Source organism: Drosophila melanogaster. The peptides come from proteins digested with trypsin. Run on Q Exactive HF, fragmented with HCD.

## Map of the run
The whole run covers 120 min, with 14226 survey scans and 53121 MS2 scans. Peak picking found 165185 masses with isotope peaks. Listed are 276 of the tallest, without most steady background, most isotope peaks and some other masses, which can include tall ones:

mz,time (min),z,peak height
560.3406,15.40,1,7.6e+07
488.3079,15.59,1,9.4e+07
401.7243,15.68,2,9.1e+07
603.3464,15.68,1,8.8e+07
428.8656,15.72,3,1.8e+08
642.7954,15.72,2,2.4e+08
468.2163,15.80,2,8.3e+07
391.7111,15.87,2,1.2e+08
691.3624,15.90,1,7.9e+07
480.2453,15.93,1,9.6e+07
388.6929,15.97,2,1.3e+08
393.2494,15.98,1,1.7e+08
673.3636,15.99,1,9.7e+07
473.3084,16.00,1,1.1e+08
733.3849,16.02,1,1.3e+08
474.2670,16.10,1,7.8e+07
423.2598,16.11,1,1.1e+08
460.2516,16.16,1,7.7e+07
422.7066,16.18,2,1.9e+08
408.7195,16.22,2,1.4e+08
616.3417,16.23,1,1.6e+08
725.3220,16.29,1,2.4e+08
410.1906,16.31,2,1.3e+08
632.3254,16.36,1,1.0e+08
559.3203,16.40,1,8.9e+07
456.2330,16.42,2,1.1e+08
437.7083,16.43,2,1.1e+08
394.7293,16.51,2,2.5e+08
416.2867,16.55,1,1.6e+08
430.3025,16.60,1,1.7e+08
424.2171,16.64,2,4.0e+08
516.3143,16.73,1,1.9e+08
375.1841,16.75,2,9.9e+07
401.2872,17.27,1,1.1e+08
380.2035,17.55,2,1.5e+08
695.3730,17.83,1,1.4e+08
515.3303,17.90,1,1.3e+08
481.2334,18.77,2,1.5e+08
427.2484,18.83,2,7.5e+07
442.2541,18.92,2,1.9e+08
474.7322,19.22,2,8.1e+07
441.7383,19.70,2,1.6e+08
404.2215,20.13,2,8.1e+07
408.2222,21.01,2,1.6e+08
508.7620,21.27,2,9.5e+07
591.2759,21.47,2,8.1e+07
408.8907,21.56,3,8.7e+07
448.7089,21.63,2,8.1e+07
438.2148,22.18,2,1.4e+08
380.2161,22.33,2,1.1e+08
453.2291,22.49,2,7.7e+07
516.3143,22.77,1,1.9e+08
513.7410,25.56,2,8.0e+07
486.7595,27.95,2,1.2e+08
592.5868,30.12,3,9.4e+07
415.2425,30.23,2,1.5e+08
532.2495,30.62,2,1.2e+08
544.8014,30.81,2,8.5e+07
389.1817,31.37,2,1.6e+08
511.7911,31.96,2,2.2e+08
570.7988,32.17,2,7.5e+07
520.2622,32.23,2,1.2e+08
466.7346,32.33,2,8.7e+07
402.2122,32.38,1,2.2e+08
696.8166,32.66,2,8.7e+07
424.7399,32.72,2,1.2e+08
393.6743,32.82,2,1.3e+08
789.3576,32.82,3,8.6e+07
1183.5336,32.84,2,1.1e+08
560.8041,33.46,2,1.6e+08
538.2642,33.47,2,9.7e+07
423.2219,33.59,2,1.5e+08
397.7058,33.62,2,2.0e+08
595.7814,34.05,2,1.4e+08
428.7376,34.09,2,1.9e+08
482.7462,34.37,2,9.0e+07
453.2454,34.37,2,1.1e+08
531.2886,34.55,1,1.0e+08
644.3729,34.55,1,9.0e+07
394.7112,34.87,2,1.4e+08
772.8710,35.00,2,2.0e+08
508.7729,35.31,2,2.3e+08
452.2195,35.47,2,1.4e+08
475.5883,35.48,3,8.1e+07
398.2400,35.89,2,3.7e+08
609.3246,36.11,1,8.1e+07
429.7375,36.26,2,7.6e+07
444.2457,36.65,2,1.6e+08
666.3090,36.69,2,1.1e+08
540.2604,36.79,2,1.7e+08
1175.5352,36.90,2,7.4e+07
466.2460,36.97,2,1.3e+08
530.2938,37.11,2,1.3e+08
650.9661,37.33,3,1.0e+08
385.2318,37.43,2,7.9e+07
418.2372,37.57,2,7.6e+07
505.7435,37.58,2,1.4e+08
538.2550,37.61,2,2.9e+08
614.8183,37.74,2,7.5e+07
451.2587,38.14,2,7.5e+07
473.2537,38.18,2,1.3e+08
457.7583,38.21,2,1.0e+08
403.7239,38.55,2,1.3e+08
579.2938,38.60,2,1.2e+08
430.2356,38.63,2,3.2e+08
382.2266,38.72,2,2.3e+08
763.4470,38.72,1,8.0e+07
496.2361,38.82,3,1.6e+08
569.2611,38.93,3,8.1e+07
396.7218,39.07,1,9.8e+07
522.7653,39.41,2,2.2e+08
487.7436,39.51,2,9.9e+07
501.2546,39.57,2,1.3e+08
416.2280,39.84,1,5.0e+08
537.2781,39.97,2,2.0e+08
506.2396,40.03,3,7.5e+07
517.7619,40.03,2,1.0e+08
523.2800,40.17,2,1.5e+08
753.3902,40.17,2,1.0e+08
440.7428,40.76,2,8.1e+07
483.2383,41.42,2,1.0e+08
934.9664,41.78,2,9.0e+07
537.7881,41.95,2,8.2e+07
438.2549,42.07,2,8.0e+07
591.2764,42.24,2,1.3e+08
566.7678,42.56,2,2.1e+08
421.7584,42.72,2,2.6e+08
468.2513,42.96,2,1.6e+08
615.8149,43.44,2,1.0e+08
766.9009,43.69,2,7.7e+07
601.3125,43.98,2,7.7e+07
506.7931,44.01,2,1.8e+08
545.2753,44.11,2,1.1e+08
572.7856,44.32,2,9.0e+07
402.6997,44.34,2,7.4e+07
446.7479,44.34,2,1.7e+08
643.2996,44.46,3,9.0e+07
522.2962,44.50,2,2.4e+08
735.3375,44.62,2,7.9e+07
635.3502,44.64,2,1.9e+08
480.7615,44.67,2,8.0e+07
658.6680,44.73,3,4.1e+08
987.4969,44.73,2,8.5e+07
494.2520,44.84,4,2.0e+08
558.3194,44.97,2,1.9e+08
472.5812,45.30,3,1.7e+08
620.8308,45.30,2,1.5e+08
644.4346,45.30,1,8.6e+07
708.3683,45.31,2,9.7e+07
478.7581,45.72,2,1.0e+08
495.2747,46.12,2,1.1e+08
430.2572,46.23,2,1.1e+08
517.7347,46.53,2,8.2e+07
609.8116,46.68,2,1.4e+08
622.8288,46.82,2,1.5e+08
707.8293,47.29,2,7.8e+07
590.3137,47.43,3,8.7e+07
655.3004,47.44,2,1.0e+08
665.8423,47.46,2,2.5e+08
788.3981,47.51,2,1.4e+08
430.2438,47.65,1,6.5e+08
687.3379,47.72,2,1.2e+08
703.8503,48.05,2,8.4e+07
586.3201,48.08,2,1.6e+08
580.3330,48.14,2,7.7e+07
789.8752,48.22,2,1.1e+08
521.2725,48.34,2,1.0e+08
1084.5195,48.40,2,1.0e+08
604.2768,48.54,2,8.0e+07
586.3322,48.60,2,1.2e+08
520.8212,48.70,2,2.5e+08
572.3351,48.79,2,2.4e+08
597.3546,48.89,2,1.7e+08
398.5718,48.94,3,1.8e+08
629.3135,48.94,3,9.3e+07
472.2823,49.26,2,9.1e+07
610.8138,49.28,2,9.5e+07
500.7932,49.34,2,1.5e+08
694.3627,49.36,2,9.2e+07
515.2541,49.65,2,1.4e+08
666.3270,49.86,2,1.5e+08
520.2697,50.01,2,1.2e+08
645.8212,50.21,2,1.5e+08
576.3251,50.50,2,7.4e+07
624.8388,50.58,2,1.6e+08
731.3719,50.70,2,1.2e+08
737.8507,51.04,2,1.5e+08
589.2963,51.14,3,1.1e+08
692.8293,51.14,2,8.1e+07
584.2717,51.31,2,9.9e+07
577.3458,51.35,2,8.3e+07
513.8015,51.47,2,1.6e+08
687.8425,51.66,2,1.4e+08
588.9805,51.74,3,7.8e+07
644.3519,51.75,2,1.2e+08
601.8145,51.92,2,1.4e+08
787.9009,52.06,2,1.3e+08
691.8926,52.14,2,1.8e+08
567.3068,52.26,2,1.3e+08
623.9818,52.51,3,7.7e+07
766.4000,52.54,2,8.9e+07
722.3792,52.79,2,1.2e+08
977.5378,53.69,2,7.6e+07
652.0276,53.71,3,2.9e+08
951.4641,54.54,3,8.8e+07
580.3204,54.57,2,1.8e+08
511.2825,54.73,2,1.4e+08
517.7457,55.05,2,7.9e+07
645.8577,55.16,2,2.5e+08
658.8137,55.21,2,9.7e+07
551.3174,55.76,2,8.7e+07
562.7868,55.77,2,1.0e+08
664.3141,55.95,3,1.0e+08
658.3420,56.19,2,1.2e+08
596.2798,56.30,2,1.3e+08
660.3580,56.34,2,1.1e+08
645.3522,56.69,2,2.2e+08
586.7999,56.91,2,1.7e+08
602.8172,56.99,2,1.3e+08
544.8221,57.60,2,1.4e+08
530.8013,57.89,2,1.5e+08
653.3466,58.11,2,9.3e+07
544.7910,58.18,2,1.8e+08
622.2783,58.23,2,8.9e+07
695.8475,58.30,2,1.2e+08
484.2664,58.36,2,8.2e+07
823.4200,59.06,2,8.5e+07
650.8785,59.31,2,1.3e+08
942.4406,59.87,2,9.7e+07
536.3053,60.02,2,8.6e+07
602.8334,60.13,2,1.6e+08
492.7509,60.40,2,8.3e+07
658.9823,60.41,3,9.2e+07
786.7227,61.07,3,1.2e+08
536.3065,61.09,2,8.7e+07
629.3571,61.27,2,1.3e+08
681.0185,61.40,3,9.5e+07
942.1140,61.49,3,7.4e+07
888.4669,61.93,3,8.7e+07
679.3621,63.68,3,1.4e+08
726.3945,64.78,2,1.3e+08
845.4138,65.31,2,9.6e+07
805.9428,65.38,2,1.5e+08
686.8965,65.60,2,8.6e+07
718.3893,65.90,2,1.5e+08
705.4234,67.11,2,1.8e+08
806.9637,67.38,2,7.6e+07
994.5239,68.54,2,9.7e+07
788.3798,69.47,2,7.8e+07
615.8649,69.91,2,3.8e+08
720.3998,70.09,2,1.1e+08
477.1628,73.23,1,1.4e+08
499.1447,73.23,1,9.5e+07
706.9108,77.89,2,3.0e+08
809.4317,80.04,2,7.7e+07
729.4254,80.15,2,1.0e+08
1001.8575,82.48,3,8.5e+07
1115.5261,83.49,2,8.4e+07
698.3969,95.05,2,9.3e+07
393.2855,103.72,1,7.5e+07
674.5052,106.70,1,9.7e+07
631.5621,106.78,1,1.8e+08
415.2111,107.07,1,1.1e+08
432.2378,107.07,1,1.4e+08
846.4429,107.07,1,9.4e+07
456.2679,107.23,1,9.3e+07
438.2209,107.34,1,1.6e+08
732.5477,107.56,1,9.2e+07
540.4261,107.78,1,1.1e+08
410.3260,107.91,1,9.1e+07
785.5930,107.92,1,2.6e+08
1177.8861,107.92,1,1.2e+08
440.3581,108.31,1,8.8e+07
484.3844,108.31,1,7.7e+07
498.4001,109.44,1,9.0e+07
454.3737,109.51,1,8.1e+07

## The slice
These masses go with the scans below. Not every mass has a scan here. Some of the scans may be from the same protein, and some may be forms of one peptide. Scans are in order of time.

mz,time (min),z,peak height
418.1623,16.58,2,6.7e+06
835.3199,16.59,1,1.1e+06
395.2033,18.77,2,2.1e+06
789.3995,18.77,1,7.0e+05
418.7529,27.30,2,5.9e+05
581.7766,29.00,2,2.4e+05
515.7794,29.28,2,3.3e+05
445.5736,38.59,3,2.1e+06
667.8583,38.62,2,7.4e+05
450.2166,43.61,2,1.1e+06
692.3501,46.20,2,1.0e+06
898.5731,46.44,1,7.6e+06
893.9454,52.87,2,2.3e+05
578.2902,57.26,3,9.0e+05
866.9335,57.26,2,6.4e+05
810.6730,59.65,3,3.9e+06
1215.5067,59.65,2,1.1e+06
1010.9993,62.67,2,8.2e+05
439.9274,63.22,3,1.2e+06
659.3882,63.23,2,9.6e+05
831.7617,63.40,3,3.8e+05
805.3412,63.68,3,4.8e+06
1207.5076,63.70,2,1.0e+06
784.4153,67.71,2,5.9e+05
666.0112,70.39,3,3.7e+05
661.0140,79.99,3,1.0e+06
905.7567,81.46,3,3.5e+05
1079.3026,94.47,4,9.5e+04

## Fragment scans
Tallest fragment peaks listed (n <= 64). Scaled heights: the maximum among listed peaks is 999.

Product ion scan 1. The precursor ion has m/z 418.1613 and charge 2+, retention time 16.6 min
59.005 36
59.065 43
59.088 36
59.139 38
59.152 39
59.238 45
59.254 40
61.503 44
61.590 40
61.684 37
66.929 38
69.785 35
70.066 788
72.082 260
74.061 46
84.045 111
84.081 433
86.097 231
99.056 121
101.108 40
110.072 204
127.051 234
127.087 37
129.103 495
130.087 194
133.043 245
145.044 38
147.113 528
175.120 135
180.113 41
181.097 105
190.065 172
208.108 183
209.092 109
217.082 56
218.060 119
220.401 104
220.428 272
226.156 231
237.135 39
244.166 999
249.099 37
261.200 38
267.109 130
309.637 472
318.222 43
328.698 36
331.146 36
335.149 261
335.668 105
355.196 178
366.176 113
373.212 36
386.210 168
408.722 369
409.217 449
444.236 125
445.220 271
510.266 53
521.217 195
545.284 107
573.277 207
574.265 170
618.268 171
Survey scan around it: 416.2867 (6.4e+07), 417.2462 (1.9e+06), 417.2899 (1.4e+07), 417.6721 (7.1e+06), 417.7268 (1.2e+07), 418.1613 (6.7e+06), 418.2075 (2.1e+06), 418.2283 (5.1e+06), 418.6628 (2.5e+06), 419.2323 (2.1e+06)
Marked peaks:
ion	m/z
y1 +R	175.120
y2 +C(cam)	335.149
y4 +GE	521.217
y5 +P	618.268
y5^2+	309.637
b2 +C(cam)G	218.060
a1	133.043
a2	190.065
immonium P	70.066
immonium E-18	84.045
Possible identities:
- C(cam)GPGEC(cam)R (0.95)
Source protein: Cofilin/actin-depolymerizing factor homolog (tsr, P45594)

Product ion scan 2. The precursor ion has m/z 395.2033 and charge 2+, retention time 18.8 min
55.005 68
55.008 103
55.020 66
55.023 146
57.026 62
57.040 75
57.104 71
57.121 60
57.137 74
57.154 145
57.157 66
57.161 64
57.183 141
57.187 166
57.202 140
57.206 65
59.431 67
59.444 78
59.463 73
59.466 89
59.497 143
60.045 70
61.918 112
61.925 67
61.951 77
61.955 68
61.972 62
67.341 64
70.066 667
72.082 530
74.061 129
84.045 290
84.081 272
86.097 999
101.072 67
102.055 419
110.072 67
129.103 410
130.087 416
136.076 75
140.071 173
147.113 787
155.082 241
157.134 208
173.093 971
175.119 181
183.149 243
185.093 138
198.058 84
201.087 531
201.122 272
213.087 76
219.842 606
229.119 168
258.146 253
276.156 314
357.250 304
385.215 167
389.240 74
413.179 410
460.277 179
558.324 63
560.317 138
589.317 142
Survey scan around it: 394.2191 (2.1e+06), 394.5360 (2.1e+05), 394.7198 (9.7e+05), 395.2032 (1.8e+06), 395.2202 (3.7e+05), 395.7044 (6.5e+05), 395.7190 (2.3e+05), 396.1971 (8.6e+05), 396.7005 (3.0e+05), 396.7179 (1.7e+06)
Marked peaks:
ion	m/z
y1 +K	147.113
y2 +E	276.156
y3 +I	389.240
y4 +A	460.277
y5 +E	589.317
b2 +AE	201.087
y1-18	129.103
y1-17	130.087
y2-18	258.146
a2	173.093
immonium E-18	84.045
immonium K-17	84.081
immonium L/I	86.097
immonium E	102.055
Possible identities:
- AEEAIEK (0.95)
Source protein: RE28913p (anon2A5, Q9VES8)

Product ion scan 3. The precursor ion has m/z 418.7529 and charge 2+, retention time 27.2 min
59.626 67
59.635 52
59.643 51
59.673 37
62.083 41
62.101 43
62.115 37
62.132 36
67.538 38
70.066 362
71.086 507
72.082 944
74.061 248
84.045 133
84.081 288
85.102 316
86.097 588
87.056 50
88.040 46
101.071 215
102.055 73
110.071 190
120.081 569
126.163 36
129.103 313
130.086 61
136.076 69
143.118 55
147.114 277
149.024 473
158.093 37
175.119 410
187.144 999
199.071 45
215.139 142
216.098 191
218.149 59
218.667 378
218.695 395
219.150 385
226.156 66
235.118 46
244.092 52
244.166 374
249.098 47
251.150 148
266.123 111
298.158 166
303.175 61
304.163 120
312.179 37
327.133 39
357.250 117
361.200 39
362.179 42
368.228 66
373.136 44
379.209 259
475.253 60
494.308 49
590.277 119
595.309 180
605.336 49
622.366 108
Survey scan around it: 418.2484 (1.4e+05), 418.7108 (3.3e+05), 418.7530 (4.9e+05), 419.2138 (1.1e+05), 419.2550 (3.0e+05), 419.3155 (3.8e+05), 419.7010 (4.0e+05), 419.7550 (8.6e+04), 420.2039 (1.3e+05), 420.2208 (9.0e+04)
Marked peaks:
ion	m/z
y1 +K	147.114
y2 +P	244.166
y3 +L	357.250
y4 +H	494.308
y5 +Q	622.366
y6^2+ +L	368.228
b2 +TL	215.139
y1-18	129.103
y1-17	130.086
y2-18	226.156
y5-17	605.336
y5-17^2+	303.175
a1	74.061
a2	187.144
int. LQH	379.209
immonium P	70.066
immonium Q-17	84.045
immonium K-17	84.081
immonium L/I	86.097
immonium Q	101.071
immonium H	110.071
Possible identities:
- TLQHLPK (0.99)
Source protein: Uncharacterized protein, isoform A (Dmel\CG3164, Q8IPV3)

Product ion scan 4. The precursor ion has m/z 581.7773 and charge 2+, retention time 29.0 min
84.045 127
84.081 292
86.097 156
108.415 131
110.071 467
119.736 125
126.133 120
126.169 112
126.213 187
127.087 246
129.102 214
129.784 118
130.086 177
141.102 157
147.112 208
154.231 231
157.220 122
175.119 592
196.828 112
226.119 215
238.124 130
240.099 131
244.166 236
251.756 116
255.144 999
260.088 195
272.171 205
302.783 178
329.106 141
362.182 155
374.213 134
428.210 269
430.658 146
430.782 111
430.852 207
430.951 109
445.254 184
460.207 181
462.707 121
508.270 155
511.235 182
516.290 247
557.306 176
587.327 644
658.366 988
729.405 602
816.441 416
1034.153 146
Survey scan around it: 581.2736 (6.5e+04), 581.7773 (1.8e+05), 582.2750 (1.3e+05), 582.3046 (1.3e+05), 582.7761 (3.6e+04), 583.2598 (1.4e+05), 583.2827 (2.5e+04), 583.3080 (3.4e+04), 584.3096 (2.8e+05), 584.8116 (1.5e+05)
Marked peaks:
ion	m/z
y1 +R	175.119
y3 +AQ	374.213
y4 +A	445.254
y5 +A	516.290
y6 +A	587.327
y7 +A	658.366
y8 +A	729.405
y9 +S	816.441
b3 +DGS	260.088
b4-18	329.106
immonium Q-17	84.045
Possible identities:
- DGSSSAAAAAAQR (0.99)
Source protein: Ras-related protein Rab-30 (Rab30, Q9VM50)

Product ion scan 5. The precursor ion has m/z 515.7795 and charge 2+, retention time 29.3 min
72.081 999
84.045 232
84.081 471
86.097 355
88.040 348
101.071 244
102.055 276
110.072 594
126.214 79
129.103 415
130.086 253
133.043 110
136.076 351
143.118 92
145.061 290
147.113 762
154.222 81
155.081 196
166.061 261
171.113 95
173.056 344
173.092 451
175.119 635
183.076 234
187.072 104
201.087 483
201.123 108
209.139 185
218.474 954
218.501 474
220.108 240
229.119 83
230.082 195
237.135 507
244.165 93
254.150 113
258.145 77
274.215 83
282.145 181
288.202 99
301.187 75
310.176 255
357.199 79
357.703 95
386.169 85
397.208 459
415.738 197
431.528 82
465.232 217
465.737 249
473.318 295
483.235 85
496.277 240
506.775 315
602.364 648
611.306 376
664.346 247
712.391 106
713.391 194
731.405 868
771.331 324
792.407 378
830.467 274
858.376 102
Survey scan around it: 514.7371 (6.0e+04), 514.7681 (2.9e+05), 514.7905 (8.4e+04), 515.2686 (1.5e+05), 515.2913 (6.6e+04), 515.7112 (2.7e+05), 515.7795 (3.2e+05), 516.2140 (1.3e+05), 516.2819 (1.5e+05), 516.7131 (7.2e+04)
Marked peaks:
ion	m/z
y1 +R	175.119
y2 +L	288.202
y3 +K(cam)	473.318
y4 +E	602.364
y5 +E	731.405
y6 +V	830.467
y6^2+	415.738
b2 +EA	201.087
y5-18	713.391
y5-18^2+	357.199
b2-18	183.076
b3-18	282.145
a1	102.055
a2	173.092
precursor-18^2+	506.775
immonium V	72.081
immonium E-18	84.045
immonium L/I	86.097
Possible identities:
- EAVEEK(cam)LR (0.75)
Source protein: Cofilin/actin-depolymerizing factor homolog (tsr, P45594), if the peptide is right

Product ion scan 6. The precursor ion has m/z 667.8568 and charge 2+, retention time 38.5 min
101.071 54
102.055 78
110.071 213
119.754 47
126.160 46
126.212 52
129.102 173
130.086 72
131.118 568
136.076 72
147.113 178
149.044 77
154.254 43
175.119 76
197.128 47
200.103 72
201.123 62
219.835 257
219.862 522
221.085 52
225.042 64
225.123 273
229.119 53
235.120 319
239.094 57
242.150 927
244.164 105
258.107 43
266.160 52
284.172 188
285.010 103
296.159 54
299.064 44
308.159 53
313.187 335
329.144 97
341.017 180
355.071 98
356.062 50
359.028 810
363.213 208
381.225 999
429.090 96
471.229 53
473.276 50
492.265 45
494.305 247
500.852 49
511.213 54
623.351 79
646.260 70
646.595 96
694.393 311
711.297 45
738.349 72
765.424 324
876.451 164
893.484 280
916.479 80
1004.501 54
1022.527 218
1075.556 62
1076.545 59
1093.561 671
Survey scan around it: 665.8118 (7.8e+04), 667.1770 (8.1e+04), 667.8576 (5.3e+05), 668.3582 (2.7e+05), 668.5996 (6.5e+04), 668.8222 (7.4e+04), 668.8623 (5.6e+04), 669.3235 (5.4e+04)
Marked peaks:
ion	m/z
y1 +K	147.113
y2 +H	284.172
y3 +P	381.225
y4 +L	494.305
y5 +E	623.351
y6 +A	694.393
y7 +A	765.424
y8 +Q	893.484
y9 +E	1022.527
y10 +A	1093.561
b2 +LQ	242.150
b3 +A	313.187
y1-18	129.102
y1-17	130.086
y2-18	266.160
y3-18	363.213
y8-17	876.451
y10-18	1075.556
y10-17	1076.545
b2-17	225.123
b3-17	296.159
int. QA	200.103
int. PH	235.120
int. EQ	258.107
int. QAE	329.144
immonium Q	101.071
immonium E	102.055
immonium H	110.071
Possible identities:
- LQAEQAAELPHK (0.99)
Source protein: RE28913p (anon2A5, Q9VES8)

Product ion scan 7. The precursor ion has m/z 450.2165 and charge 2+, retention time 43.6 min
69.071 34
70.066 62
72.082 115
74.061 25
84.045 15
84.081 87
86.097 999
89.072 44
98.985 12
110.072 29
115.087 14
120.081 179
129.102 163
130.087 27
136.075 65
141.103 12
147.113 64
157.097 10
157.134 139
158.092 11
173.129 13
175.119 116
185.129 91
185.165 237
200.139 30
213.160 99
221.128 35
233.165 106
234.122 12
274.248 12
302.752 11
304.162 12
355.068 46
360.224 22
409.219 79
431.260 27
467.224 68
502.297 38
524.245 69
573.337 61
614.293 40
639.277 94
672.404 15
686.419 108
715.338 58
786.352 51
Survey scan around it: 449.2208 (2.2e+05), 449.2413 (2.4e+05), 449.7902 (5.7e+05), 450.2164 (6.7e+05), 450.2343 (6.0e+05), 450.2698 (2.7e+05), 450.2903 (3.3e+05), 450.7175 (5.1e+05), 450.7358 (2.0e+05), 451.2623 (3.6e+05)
Marked peaks:
ion	m/z
y1 +R	175.119
y3 +AY	409.219
y4 +D	524.245
y5 +D	639.277
y6 +F	786.352
y1-17	158.092
a2	233.165
immonium L/I	86.097
immonium F	120.081
immonium Y	136.075
Possible identities:
- IFDDAYR (0.99)
Source protein: Vesicle-fusing ATPase 1 (comt, P46461) (or a close relative)
Probable co-eluting peptide: IVLAAAGGVK/2 at m/z 449.79, with y1 147.113, b2 213.160, y4 360.224, y5 431.260, y6 502.297, y7 573.337, y8 686.419

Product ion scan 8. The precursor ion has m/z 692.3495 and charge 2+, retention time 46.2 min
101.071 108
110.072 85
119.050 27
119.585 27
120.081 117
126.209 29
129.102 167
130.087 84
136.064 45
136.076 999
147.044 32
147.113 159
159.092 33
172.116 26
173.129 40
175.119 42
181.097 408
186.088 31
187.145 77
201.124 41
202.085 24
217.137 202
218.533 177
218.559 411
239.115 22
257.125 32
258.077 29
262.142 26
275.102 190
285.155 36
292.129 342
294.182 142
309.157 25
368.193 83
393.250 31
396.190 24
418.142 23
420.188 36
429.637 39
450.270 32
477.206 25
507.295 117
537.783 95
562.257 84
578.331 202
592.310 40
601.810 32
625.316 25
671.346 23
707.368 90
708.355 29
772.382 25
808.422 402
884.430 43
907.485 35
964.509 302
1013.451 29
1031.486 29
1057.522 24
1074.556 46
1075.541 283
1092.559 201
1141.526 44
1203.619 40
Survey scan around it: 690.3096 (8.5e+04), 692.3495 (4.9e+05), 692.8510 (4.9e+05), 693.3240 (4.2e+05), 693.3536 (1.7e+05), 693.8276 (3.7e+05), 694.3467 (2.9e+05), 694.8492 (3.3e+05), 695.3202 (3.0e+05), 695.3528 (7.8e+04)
Marked peaks:
ion	m/z
y1 +K	147.113
y2 +F	294.182
y3 +V	393.250
y4 +G	450.270
y5 +G	507.295
y6 +A	578.331
y7 +E	707.368
y8 +T	808.422
y9 +V	907.485
y10 +G	964.509
y11 +Q	1092.559
b2 +YQ	292.129
b3 +Q	420.188
b4 +G	477.206
y1-18	129.102
y1-17	130.087
y11-18	1074.556
y11-17	1075.541
y11-18^2+	537.783
y12-17	1203.619
y12-18^2+	601.810
b2-17	275.102
int. VT-28	173.129
int. QG	186.088
int. VT	201.124
int. QQ	257.125
int. QGV	285.155
immonium Q	101.071
immonium F	120.081
immonium Y	136.076
Possible identities:
- YQQGVTEAGGVFK (0.99)
Source protein: Integrin alpha-PS2 (if, P12080)

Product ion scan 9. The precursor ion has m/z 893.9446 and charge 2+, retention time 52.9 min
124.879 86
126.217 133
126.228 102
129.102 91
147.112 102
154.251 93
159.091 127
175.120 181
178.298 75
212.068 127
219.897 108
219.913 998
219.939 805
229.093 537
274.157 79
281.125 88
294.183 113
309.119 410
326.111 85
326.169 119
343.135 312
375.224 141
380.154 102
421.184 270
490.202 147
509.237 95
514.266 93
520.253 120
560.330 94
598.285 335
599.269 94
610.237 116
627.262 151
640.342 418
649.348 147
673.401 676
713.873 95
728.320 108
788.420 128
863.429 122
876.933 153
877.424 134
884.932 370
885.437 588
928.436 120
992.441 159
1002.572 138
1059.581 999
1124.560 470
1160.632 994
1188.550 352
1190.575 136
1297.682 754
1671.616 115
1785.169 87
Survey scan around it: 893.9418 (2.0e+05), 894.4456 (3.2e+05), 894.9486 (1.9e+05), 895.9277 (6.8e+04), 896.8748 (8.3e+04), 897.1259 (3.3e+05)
Marked peaks:
ion	m/z
y1 +R	175.120
y6	673.401
y7 +D	788.420
y9 +TL	1002.572
y10 +G	1059.581
y11 +T	1160.632
y12 +H	1297.682
y12^2+	649.348
b2 +NN	229.093
b3 +N	343.135
b4 +F	490.202
b5 +H	627.262
b6 +T	728.320
y12-18^2+	640.342
y13-18^2+	713.873
b2-17	212.068
b3-17	326.111
b5-17	610.237
a5	599.269
precursor-18^2+	884.932
precursor-17^2+	885.437
Possible identities:
- NNNFHTGTLDLGTLNR (0.99)
Source protein: Integrin alpha-PS2 (if, P12080)

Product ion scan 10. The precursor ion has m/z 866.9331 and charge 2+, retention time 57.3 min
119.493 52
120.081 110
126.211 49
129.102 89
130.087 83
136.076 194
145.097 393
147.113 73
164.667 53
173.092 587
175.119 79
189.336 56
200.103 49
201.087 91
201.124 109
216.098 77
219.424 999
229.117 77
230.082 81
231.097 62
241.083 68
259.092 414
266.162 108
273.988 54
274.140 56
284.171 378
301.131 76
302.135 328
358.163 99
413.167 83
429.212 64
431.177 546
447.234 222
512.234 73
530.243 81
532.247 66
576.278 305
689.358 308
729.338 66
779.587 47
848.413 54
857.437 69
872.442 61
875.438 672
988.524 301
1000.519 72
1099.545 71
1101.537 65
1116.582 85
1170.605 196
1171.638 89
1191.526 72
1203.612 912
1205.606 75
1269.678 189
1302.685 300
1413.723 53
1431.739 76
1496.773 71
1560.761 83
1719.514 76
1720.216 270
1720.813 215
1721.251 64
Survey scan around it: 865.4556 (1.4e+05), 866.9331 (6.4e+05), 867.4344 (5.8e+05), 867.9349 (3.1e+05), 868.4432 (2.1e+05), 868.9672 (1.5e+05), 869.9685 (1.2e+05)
Marked peaks:
ion	m/z
y1 +K	147.113
y2 +H	284.171
y3 +Y	447.234
y4 +E	576.278
y5 +L	689.358
y6 +W	875.438
y7 +I	988.524
y8 +Q	1116.582
y9 +S	1203.612
y10 +V	1302.685
y11 +E	1431.739
y12 +E	1560.761
b2 +TA	173.092
b3 +E	302.135
b4 +E	431.177
b5 +V	530.243
y1-18	129.102
y1-17	130.087
y2-18	266.162
y6-18	857.437
y8-17	1099.545
y11-18	1413.723
b4-18	413.167
b5-18	512.234
a2	145.097
a3	274.140
int. AE	201.087
int. EV-28	201.124
int. SQ	216.098
int. EV	229.117
int. EE-28	231.097
int. EE-18	241.083
int. EE	259.092
int. YH	301.131
int. EEV	358.163
int. WLE	429.212
immonium Y	136.076
Possible identities:
- TAEEVSQIWLEYHK (0.99)
Source protein: RE28913p (anon2A5, Q9VES8)

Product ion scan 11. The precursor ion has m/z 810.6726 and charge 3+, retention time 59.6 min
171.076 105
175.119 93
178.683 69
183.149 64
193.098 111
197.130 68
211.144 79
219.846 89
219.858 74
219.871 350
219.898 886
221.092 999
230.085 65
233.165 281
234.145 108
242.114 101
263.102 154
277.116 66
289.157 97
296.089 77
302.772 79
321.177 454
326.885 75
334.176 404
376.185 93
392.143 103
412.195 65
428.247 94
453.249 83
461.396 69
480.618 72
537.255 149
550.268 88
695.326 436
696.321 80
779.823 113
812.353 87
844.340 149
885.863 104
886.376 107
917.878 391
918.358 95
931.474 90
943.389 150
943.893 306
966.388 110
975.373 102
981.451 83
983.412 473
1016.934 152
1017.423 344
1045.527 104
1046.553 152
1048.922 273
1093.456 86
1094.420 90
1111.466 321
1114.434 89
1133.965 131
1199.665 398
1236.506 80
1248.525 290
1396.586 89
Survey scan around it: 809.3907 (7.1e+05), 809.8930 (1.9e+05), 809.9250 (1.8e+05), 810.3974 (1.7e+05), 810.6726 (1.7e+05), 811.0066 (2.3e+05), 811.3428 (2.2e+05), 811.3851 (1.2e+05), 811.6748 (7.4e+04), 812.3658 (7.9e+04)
Marked peaks:
ion	m/z
y2 +SK	234.145
y3 +S	321.177
y5 +SE	537.255
y7 +GT	695.326
y8^2+ +Q	412.195
y9 +C(cam)	983.412
y10 +Q	1111.466
y11 +H	1248.525
y13^2+ +YM(ox)	779.823
y14^2+ +E	844.340
y15^2+ +F	917.878
y16^2+ +D	975.373
y17^2+ +F	1048.922
y19^2+ +GL	1133.965
b2 +YG	221.092
b3 +L	334.176
y9-17	966.388
y10-18	1093.456
y16-64^2+	943.389
b8-18	1017.423
a2	193.098
int. FD	263.102
int. LFD	376.185
int. DFE	392.143
y16-64^2+ isotope	943.893
Possible identities:
- YGLFDFEYM(ox)HQC(cam)QGTSESSK (0.99)
Source protein: Cofilin/actin-depolymerizing factor homolog (tsr, P45594)

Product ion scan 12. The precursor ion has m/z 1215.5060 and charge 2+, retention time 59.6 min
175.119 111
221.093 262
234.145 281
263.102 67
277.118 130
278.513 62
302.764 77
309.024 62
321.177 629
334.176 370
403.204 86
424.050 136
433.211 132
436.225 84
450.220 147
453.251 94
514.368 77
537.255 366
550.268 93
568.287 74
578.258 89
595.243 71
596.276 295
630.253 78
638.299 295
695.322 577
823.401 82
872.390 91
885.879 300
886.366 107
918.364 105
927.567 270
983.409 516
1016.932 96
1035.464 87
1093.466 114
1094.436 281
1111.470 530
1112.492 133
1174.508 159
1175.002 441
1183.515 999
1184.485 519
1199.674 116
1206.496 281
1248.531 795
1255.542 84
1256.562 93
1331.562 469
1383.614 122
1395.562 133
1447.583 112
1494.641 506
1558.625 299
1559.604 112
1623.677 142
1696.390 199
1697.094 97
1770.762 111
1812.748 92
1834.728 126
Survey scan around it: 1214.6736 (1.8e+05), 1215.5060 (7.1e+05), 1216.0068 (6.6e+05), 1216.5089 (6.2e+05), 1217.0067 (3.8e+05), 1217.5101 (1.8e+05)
The same neutral mass as scan 11, in a different charge state and at about the same time. Shared peaks include that scan's b3, y2, y3, y5, y7, y9, y10 and y11.
Marked peaks:
ion	m/z
y2 +SK	234.145
y3 +S	321.177
y4 +E	450.220
y5 +S	537.255
y6 +T	638.299
y7 +G	695.322
y9 +C(cam)Q	983.409
y10 +Q	1111.470
y11 +H	1248.531
y12 +M(ox)	1395.562
y13 +Y	1558.625
y15 +FE	1834.728
b2 +YG	221.093
b3 +L	334.176
b5 +FD	596.276
b7 +FE	872.390
b11	1447.583
y10-18	1093.466
y10-17	1094.436
y12-64	1331.562
y14-64	1623.677
b5-18	578.258
b10-64	1255.542
precursor-18^2+	1206.496
int. FD	263.102
int. FE	277.118
int. GLFD	433.211
Possible identities:
- YGLFDFEYM(ox)HQC(cam)QGTSESSK (0.99)
Source protein: Cofilin/actin-depolymerizing factor homolog (tsr, P45594)

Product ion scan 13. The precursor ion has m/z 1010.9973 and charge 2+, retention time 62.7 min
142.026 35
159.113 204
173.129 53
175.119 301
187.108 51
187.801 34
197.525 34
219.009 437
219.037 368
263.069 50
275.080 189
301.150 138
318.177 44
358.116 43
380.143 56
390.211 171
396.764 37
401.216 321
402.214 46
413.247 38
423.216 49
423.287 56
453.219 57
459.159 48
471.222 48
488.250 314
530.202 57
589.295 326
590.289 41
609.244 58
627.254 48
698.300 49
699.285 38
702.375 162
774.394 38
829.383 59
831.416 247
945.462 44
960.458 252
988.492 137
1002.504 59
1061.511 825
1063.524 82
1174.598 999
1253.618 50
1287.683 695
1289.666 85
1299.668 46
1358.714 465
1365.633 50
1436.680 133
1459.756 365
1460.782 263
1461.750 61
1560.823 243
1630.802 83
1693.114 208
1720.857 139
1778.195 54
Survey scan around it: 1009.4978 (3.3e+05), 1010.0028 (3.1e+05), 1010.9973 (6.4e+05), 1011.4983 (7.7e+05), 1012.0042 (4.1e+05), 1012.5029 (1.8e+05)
Marked peaks:
ion	m/z
y1 +R	175.119
y3 +PE	401.216
y4 +S	488.250
y5 +T	589.295
y6 +I	702.375
y7 +E	831.416
y8 +E	960.458
y10 +LT	1174.598
y11 +L	1287.683
y12 +A	1358.714
y13 +T	1459.756
y14 +T	1560.823
y15 +C(cam)	1720.857
b2 +SV	187.108
b3 +N	301.150
b10	1061.511
y4-17	471.222
b8-18	829.383
a2	159.113
int. NC(cam)	275.080
Possible identities:
- SVNC(cam)TTALLTEEITSPER (0.99)
Source protein: Uncharacterized protein, isoform A (Dmel\CG3164, Q8IPV3)

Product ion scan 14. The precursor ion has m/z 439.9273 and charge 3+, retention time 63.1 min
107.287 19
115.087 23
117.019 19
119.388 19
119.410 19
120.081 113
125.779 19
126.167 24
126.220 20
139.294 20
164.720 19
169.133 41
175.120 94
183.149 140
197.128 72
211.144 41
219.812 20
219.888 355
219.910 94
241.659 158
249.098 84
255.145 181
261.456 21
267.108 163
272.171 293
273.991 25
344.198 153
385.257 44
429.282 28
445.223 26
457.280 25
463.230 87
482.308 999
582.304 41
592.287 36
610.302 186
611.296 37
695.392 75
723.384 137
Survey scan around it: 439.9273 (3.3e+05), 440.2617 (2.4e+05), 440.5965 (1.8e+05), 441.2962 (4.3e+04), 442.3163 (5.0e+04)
Marked peaks:
ion	m/z
y1 +R	175.120
y2 +P	272.171
y3 +L	385.257
y4 +P	482.308
y4^2+	241.659
b2 +EH	267.108
b4 +PV	463.230
b5 +F	610.302
b6 +L	723.384
y2-17	255.145
b2-18	249.098
b4-18	445.223
b5-18	592.287
a5	582.304
a6	695.392
int. PV-28	169.133
int. LP-28	183.149
int. PV	197.128
int. LP	211.144
int. PVF	344.198
int. PVFL	457.280
immonium F	120.081
Possible identities:
- EHPVFLLPLPR (0.99)
Source protein: RE28913p (anon2A5, Q9VES8)

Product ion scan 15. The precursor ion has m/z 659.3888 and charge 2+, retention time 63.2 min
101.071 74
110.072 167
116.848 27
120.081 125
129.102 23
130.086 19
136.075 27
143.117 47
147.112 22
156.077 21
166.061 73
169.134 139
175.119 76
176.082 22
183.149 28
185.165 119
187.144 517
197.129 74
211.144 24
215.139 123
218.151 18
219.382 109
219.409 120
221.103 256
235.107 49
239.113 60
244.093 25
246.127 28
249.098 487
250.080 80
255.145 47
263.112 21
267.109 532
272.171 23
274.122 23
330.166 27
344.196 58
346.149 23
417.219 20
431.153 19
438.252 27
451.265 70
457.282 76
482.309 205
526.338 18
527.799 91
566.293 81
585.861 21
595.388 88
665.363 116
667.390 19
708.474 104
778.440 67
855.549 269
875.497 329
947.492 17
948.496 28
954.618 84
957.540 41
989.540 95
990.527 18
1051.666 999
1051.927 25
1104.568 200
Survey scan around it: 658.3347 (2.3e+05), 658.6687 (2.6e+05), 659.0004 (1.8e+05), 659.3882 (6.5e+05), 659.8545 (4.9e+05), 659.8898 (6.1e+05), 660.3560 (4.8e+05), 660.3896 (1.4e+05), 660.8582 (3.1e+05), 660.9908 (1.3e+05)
The same neutral mass as scan 14, at another charge and at about the same time. The peaks in common include scan 14's b2, y1, y2 and y4.
Marked peaks:
ion	m/z
y1 +R	175.119
y2 +P	272.171
y4 +PL	482.309
y5 +L	595.388
y6 +L	708.474
y7 +F	855.549
y8 +V	954.618
y9 +P	1051.666
y9^2+	526.338
b2 +EH	267.109
y2-17	255.145
b2-18	249.098
b3-18	346.149
a2	239.113
int. PV-28	169.134
int. LP-28	183.149
int. PV	197.129
int. LP	211.144
int. PVF	344.196
int. PVFL	457.282
immonium H	110.072
immonium F	120.081
Possible identities:
- EHPVFLLPLPR (0.99)
Source protein: RE28913p (anon2A5, Q9VES8)
Probable co-eluting peptide: TIDNPIVDLYR/2 at m/z 659.85, with b2 215.139, b3 330.166, y3 451.265, y4 566.293, y5 665.363, y6 778.440, y7 875.497, y8 989.540, y9 1104.568

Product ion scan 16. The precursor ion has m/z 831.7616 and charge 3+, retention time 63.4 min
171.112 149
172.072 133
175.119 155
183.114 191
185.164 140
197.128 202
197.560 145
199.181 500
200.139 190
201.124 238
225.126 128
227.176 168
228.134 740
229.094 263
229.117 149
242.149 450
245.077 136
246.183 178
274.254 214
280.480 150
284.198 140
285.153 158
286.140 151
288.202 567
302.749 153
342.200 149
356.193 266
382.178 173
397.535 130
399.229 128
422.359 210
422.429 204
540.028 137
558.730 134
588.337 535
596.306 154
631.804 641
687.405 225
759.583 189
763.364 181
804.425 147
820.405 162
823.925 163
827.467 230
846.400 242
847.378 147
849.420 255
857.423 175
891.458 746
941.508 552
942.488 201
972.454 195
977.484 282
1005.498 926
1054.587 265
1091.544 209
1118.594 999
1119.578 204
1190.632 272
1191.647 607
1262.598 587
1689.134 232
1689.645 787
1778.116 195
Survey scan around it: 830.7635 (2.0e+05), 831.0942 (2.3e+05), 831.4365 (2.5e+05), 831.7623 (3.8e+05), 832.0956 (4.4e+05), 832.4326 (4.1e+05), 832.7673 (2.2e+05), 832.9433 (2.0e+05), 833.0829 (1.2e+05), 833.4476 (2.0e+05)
Marked peaks:
ion	m/z
y2 +VK	246.183
y5 +NDI	588.337
y6 +V	687.405
y8 +GM(ox)	891.458
y9 +N	1005.498
y10 +L	1118.594
b6	763.364
b6^2+	382.178
b8 +TL	977.484
b9 +N	1091.544
b11 +NG	1262.598
b11^2+	631.804
y8-64	827.467
y9-64	941.508
y10-64	1054.587
b7-18	846.400
b7-17	847.378
int. GLL	284.198
Possible identities:
- KYEDNLTLNNGLLNGM(ox)VNDIVK (0.90)
Source protein: Uncharacterized protein, isoform A (Dmel\CG3164, Q8IPV3)

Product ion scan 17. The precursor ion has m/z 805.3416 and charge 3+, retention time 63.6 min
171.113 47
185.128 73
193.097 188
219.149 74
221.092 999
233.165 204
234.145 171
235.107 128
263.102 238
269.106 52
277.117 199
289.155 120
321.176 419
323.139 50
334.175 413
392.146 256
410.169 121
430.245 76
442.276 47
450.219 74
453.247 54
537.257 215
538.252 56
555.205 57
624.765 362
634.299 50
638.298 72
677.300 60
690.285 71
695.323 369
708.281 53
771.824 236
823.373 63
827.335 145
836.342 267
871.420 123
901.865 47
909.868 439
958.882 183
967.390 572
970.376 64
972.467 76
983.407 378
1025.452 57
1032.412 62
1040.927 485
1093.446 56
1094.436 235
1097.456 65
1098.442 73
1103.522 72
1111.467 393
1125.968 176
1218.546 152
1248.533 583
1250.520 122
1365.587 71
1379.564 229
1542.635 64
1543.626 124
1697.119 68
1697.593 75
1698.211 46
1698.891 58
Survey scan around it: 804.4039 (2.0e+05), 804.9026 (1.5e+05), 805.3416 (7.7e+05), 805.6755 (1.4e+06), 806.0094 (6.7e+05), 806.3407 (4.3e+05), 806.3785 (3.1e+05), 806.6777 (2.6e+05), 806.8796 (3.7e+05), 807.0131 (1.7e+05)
Against scan 11, this peptide measures about 15.99 Da lighter. Recurring here: scan 11's b3, y2, y3, y5, y7, y9, y10 and y11. Shifted by that mass, divided by the ion's charge: scan 11's y13^2+ to 771.824, y14^2+ to 836.342, y15^2+ to 909.868, y16^2+ to 967.390, y17^2+ to 1040.927.
Marked peaks:
ion	m/z
y2 +SK	234.145
y3 +S	321.176
y4 +E	450.219
y5 +S	537.257
y6 +T	638.298
y7 +G	695.323
y8 +Q	823.373
y9 +C(cam)	983.407
y10 +Q	1111.467
y11 +H	1248.533
y11^2+	624.765
y12 +M	1379.564
y12^2+	690.285
y13 +Y	1542.635
y13^2+	771.824
y14^2+ +E	836.342
y15^2+ +F	909.868
y16^2+ +D	967.390
y17^2+ +F	1040.927
y18^2+ +L	1097.456
y19^2+ +G	1125.968
b2 +YG	221.092
b3 +L	334.175
y7-18	677.300
y10-18	1093.446
y10-17	1094.436
y14-18^2+	827.335
y16-17^2+	958.882
y17-17^2+	1032.412
a2	193.097
int. GL	171.113
int. FD-28	235.107
int. FD	263.102
int. MH	269.106
int. FE	277.117
int. DFE	392.146
int. FDF	410.169
int. DFEY	555.205
Possible identities:
- YGLFDFEYMHQC(cam)QGTSESSK (0.99)
Source protein: Cofilin/actin-depolymerizing factor homolog (tsr, P45594)

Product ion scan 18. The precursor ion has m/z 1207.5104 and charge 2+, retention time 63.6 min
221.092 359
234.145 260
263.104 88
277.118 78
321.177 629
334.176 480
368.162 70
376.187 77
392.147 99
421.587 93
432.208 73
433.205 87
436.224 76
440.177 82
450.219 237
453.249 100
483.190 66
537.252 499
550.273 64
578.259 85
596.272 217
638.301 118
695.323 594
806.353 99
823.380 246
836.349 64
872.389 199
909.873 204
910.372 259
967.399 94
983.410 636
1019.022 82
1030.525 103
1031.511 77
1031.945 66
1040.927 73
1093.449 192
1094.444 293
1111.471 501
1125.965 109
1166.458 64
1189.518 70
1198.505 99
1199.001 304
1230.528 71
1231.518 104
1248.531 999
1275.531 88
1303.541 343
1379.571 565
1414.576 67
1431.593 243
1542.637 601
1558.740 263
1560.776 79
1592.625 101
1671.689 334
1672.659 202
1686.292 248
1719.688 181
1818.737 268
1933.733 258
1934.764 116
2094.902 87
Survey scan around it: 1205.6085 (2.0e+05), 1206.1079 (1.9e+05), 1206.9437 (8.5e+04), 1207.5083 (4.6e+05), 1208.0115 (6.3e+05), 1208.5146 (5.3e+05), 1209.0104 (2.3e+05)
The same neutral mass as scan 17, in a different charge state and at about the same time. Shared peaks include scan 17's y11, y12, y13, y14^2+, y15^2+, y16^2+, y17^2+ and y19^2+.
Marked peaks:
ion	m/z
y2 +SK	234.145
y3 +S	321.177
y4 +E	450.219
y5 +S	537.252
y6 +T	638.301
y7 +G	695.323
y8 +Q	823.380
y9 +C(cam)	983.410
y10 +Q	1111.471
y11 +H	1248.531
y12 +M	1379.571
y13 +Y	1542.637
y14 +E	1671.689
y14^2+	836.349
y15 +F	1818.737
y15^2+	909.873
y16^2+ +D	967.399
y17^2+ +F	1040.927
y19^2+ +GL	1125.965
b2 +YG	221.092
b3 +L	334.176
b5 +FD	596.272
b7 +FE	872.389
b10 +YMH	1303.541
b11 +Q	1431.593
b13 +C(cam)Q	1719.688
y4-18	432.208
y8-17	806.353
y10-18	1093.449
y10-17	1094.444
y11-18	1230.528
y11-17	1231.518
b5-18	578.259
b11-17	1414.576
precursor-18^2+	1198.505
precursor-17^2+	1199.001
int. FD	263.104
int. FE	277.118
int. LFD	376.187
int. DFE	392.147
int. GLFD	433.205
y15^2+ isotope	910.372
Possible identities:
- YGLFDFEYMHQC(cam)QGTSESSK (0.99)
Source protein: Cofilin/actin-depolymerizing factor homolog (tsr, P45594)

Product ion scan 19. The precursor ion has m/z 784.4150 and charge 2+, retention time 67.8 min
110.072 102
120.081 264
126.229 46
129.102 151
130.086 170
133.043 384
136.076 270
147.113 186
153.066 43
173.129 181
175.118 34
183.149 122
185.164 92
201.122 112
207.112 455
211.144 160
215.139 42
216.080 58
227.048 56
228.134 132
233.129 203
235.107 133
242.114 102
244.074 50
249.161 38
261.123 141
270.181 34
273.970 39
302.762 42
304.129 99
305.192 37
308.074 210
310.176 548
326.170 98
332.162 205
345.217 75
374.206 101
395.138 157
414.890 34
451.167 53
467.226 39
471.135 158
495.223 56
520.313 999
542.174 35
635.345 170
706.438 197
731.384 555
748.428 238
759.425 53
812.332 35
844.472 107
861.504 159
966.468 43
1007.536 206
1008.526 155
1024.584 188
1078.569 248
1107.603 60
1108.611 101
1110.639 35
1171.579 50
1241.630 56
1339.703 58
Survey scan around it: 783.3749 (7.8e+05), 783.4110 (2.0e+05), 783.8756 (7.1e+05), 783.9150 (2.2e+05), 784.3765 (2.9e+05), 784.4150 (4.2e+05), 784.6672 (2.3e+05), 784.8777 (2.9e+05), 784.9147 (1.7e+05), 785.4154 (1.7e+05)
Marked peaks: none made
Possible identities: no reliable match
Seems to contain ions of: SFC(cam)M(ox)YILDPIYK/2 at m/z 783.37, with y1 147.113, b2 235.107, y2 310.176, b3 395.138, y4 520.313, b4 542.174, y5 635.345, y6 748.428, y7 861.504

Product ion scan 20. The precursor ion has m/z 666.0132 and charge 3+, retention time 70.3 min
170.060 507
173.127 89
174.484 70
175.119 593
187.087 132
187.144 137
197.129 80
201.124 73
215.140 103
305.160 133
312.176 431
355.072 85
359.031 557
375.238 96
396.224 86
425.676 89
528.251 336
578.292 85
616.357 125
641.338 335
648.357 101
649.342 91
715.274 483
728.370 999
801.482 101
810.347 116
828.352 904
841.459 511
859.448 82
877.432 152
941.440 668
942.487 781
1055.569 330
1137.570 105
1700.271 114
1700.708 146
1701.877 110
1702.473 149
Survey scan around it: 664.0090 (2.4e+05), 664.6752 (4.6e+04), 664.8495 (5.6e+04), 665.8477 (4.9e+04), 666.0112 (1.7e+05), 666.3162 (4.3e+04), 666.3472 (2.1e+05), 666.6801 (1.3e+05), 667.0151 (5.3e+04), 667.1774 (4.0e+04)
Marked peaks:
ion	m/z
y1 +R	175.119
y2 +H	312.176
y4 +SE	528.251
y5 +L	641.338
y6 +S	728.370
y7 +L	841.459
y8 +T	942.487
y9 +L	1055.569
b6	715.274
b7 +I	828.352
b8 +L	941.440
b10^2+ +LT	578.292
b7-18	810.347
b10-18	1137.570
int. LS-28	173.127
int. LT-28	187.144
int. LT-18	197.129
int. LS	201.124
int. LT	215.140
Possible identities:
- HSM(ox)IDDILLTLSLSEHR (0.99)
Source protein: Uncharacterized protein, isoform A (Dmel\CG3164, Q8IPV3)

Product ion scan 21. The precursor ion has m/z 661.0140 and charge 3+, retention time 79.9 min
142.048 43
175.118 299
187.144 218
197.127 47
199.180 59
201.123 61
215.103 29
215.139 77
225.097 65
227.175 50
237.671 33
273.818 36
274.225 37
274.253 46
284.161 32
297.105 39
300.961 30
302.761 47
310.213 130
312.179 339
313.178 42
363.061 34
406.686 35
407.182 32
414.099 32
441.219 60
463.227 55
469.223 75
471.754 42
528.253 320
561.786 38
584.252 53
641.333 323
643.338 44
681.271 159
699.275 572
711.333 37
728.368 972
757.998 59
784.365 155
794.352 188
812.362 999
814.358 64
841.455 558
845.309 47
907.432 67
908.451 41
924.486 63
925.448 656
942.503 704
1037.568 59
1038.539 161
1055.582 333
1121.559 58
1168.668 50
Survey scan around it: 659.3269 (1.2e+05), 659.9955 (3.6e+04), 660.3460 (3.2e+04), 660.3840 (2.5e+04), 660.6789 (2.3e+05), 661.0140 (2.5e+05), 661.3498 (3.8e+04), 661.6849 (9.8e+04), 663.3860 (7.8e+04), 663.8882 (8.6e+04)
Marked peaks:
ion	m/z
y1 +R	175.118
y2 +H	312.179
y3 +E	441.219
y4 +S	528.253
y5 +L	641.333
y6 +S	728.368
y7 +L	841.455
y8 +T	942.503
y8^2+	471.754
y9 +L	1055.582
y10 +L	1168.668
b2 +HS	225.097
b4 +MI	469.223
b5 +D	584.252
b6 +D	699.275
b7 +I	812.362
b7^2+	406.686
b8 +L	925.448
b8^2+	463.227
b9 +L	1038.539
y6-17	711.333
y8-18	924.486
y9-18	1037.568
b6-18	681.271
b7-18	794.352
b8-18	907.432
b10-18	1121.559
a7	784.365
int. LT-28	187.144
int. LT-18	197.127
int. IL-28	199.180
int. LS	201.123
int. LT	215.139
int. IL	227.175
Possible identities:
- HSMIDDILLTLSLSEHR selected as M+1 (0.99)
Source protein: Uncharacterized protein, isoform A (Dmel\CG3164, Q8IPV3)

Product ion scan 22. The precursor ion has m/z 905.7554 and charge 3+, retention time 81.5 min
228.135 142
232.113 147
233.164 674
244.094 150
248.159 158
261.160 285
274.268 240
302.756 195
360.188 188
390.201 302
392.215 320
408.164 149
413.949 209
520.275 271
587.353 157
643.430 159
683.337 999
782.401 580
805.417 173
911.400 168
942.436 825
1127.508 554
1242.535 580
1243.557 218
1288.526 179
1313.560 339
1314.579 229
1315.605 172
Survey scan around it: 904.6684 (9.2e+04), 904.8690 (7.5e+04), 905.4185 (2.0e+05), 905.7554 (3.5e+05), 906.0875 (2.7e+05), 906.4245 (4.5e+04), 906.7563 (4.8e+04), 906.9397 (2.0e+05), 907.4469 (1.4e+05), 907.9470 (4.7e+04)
Marked peaks:
ion	m/z
y2 +TK	248.159
y4 +GS	392.215
y5 +Q	520.275
y6 +Y	683.337
y7 +V	782.401
y8 +C(cam)	942.436
y10 +GQ	1127.508
y11 +D	1242.535
y12 +A	1313.560
b2 +LF	261.160
b3 +E	390.201
b7	911.400
a2	233.164
int. DQ	244.094
Possible identities:
- LFEMFDQLYTLADGQC(cam)VYQGSTK selected as M+1 (0.99)
Source protein: Uncharacterized protein, isoform A (Dmel\CG3164, Q8IPV3)

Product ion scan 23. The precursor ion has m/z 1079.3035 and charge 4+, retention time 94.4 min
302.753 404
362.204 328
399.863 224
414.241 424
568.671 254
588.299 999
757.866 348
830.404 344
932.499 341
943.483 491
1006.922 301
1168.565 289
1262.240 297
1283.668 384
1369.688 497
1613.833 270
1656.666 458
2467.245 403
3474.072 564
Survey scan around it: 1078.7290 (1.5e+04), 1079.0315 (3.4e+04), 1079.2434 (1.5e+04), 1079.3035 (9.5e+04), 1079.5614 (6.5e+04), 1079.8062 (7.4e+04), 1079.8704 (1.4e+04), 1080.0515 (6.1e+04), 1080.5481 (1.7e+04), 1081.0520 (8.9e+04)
Marked peaks:
ion	m/z
y4	362.204
y6 +PE	588.299
y8 +NQ	830.404
y9 +L	943.483
b14	1613.833
b16^2+ +HL	932.499
b21	2467.245
b22^2+ +V	1283.668
b24^2+ +GD	1369.688
b20-18^2+	1168.565
Possible identities:
- NN(deam)RPSIIEEAEVFIHLPYETIVGDPLM(ox)YLLNQPETGGK (0.35)
- N(deam)NRPSIIEEAEVFIHLPYETIVGDPLM(ox)YLLNQPETGGK (0.15)
Positional isomers that this scan does not fully resolve.
Source protein: Integrin alpha-PS2 (if, P12080), if the peptide is right

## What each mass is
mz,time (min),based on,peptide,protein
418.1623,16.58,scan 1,C(cam)GPGEC(cam)R,tsr
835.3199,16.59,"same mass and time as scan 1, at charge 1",C(cam)GPGEC(cam)R,tsr
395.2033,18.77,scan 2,AEEAIEK,anon2A5
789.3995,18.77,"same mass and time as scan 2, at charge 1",AEEAIEK,anon2A5
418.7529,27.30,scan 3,TLQHLPK,"Uncharacterized protein, isoform A (Q8IPV3)"
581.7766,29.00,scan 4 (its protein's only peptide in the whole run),DGSSSAAAAAAQR,Rab30 (rests on one peptide)
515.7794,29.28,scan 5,EAVEEK(cam)LR (uncertain),"tsr, if the peptide is right"
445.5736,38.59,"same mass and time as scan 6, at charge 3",LQAEQAAELPHK,anon2A5
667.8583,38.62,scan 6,LQAEQAAELPHK,anon2A5
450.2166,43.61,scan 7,IFDDAYR,comt (or a close relative)
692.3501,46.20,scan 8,YQQGVTEAGGVFK,if
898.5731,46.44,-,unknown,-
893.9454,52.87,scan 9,NNNFHTGTLDLGTLNR,if
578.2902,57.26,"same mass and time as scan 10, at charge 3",TAEEVSQIWLEYHK,anon2A5
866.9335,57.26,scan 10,TAEEVSQIWLEYHK,anon2A5
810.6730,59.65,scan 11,YGLFDFEYM(ox)HQC(cam)QGTSESSK,tsr
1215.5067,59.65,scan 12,YGLFDFEYM(ox)HQC(cam)QGTSESSK,tsr
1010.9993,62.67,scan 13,SVNC(cam)TTALLTEEITSPER,"Uncharacterized protein, isoform A (Q8IPV3)"
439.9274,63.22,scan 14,EHPVFLLPLPR,anon2A5
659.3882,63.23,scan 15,EHPVFLLPLPR,anon2A5
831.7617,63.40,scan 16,KYEDNLTLNNGLLNGM(ox)VNDIVK,"Uncharacterized protein, isoform A (Q8IPV3)"
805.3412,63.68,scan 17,YGLFDFEYMHQC(cam)QGTSESSK,tsr
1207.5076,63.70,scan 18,YGLFDFEYMHQC(cam)QGTSESSK,tsr
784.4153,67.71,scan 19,unknown,-
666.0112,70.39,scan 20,HSM(ox)IDDILLTLSLSEHR,"Uncharacterized protein, isoform A (Q8IPV3)"
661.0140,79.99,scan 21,HSMIDDILLTLSLSEHR selected as M+1,"Uncharacterized protein, isoform A (Q8IPV3)"
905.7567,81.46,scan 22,LFEMFDQLYTLADGQC(cam)VYQGSTK selected as M+1,"Uncharacterized protein, isoform A (Q8IPV3)"
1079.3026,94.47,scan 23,NN(deam)RPSIIEEAEVFIHLPYETIVGDPLM(ox)YLLNQPETGGK (only a guess),"if, if the peptide is right"

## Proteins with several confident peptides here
- Scans 1, 11, 12, 17 and 18: 2 peptides of Cofilin/actin-depolymerizing factor homolog (tsr, P45594). These scans cover residues 59-85 of its 148 residues. Scan 5 may belong here too.
- Scans 2, 6, 10, 14 and 15: 4 peptides of RE28913p (anon2A5, Q9VES8). These scans cover residues 31-37, 94-105, 120-133 and 156-166 of its 278 residues.
- Scans 3, 13, 16, 20, 21 and 22: 5 peptides of Uncharacterized protein, isoform A (Dmel\CG3164, Q8IPV3). These scans cover residues 35-41, 163-179, 249-271, 357-378 and 402-419 of its 699 residues.
- Scans 8 and 9: 2 peptides of Integrin alpha-PS2 (if, P12080). These scans cover residues 84-96 and 1094-1109 of its 1396 residues. Scan 23 may belong here too.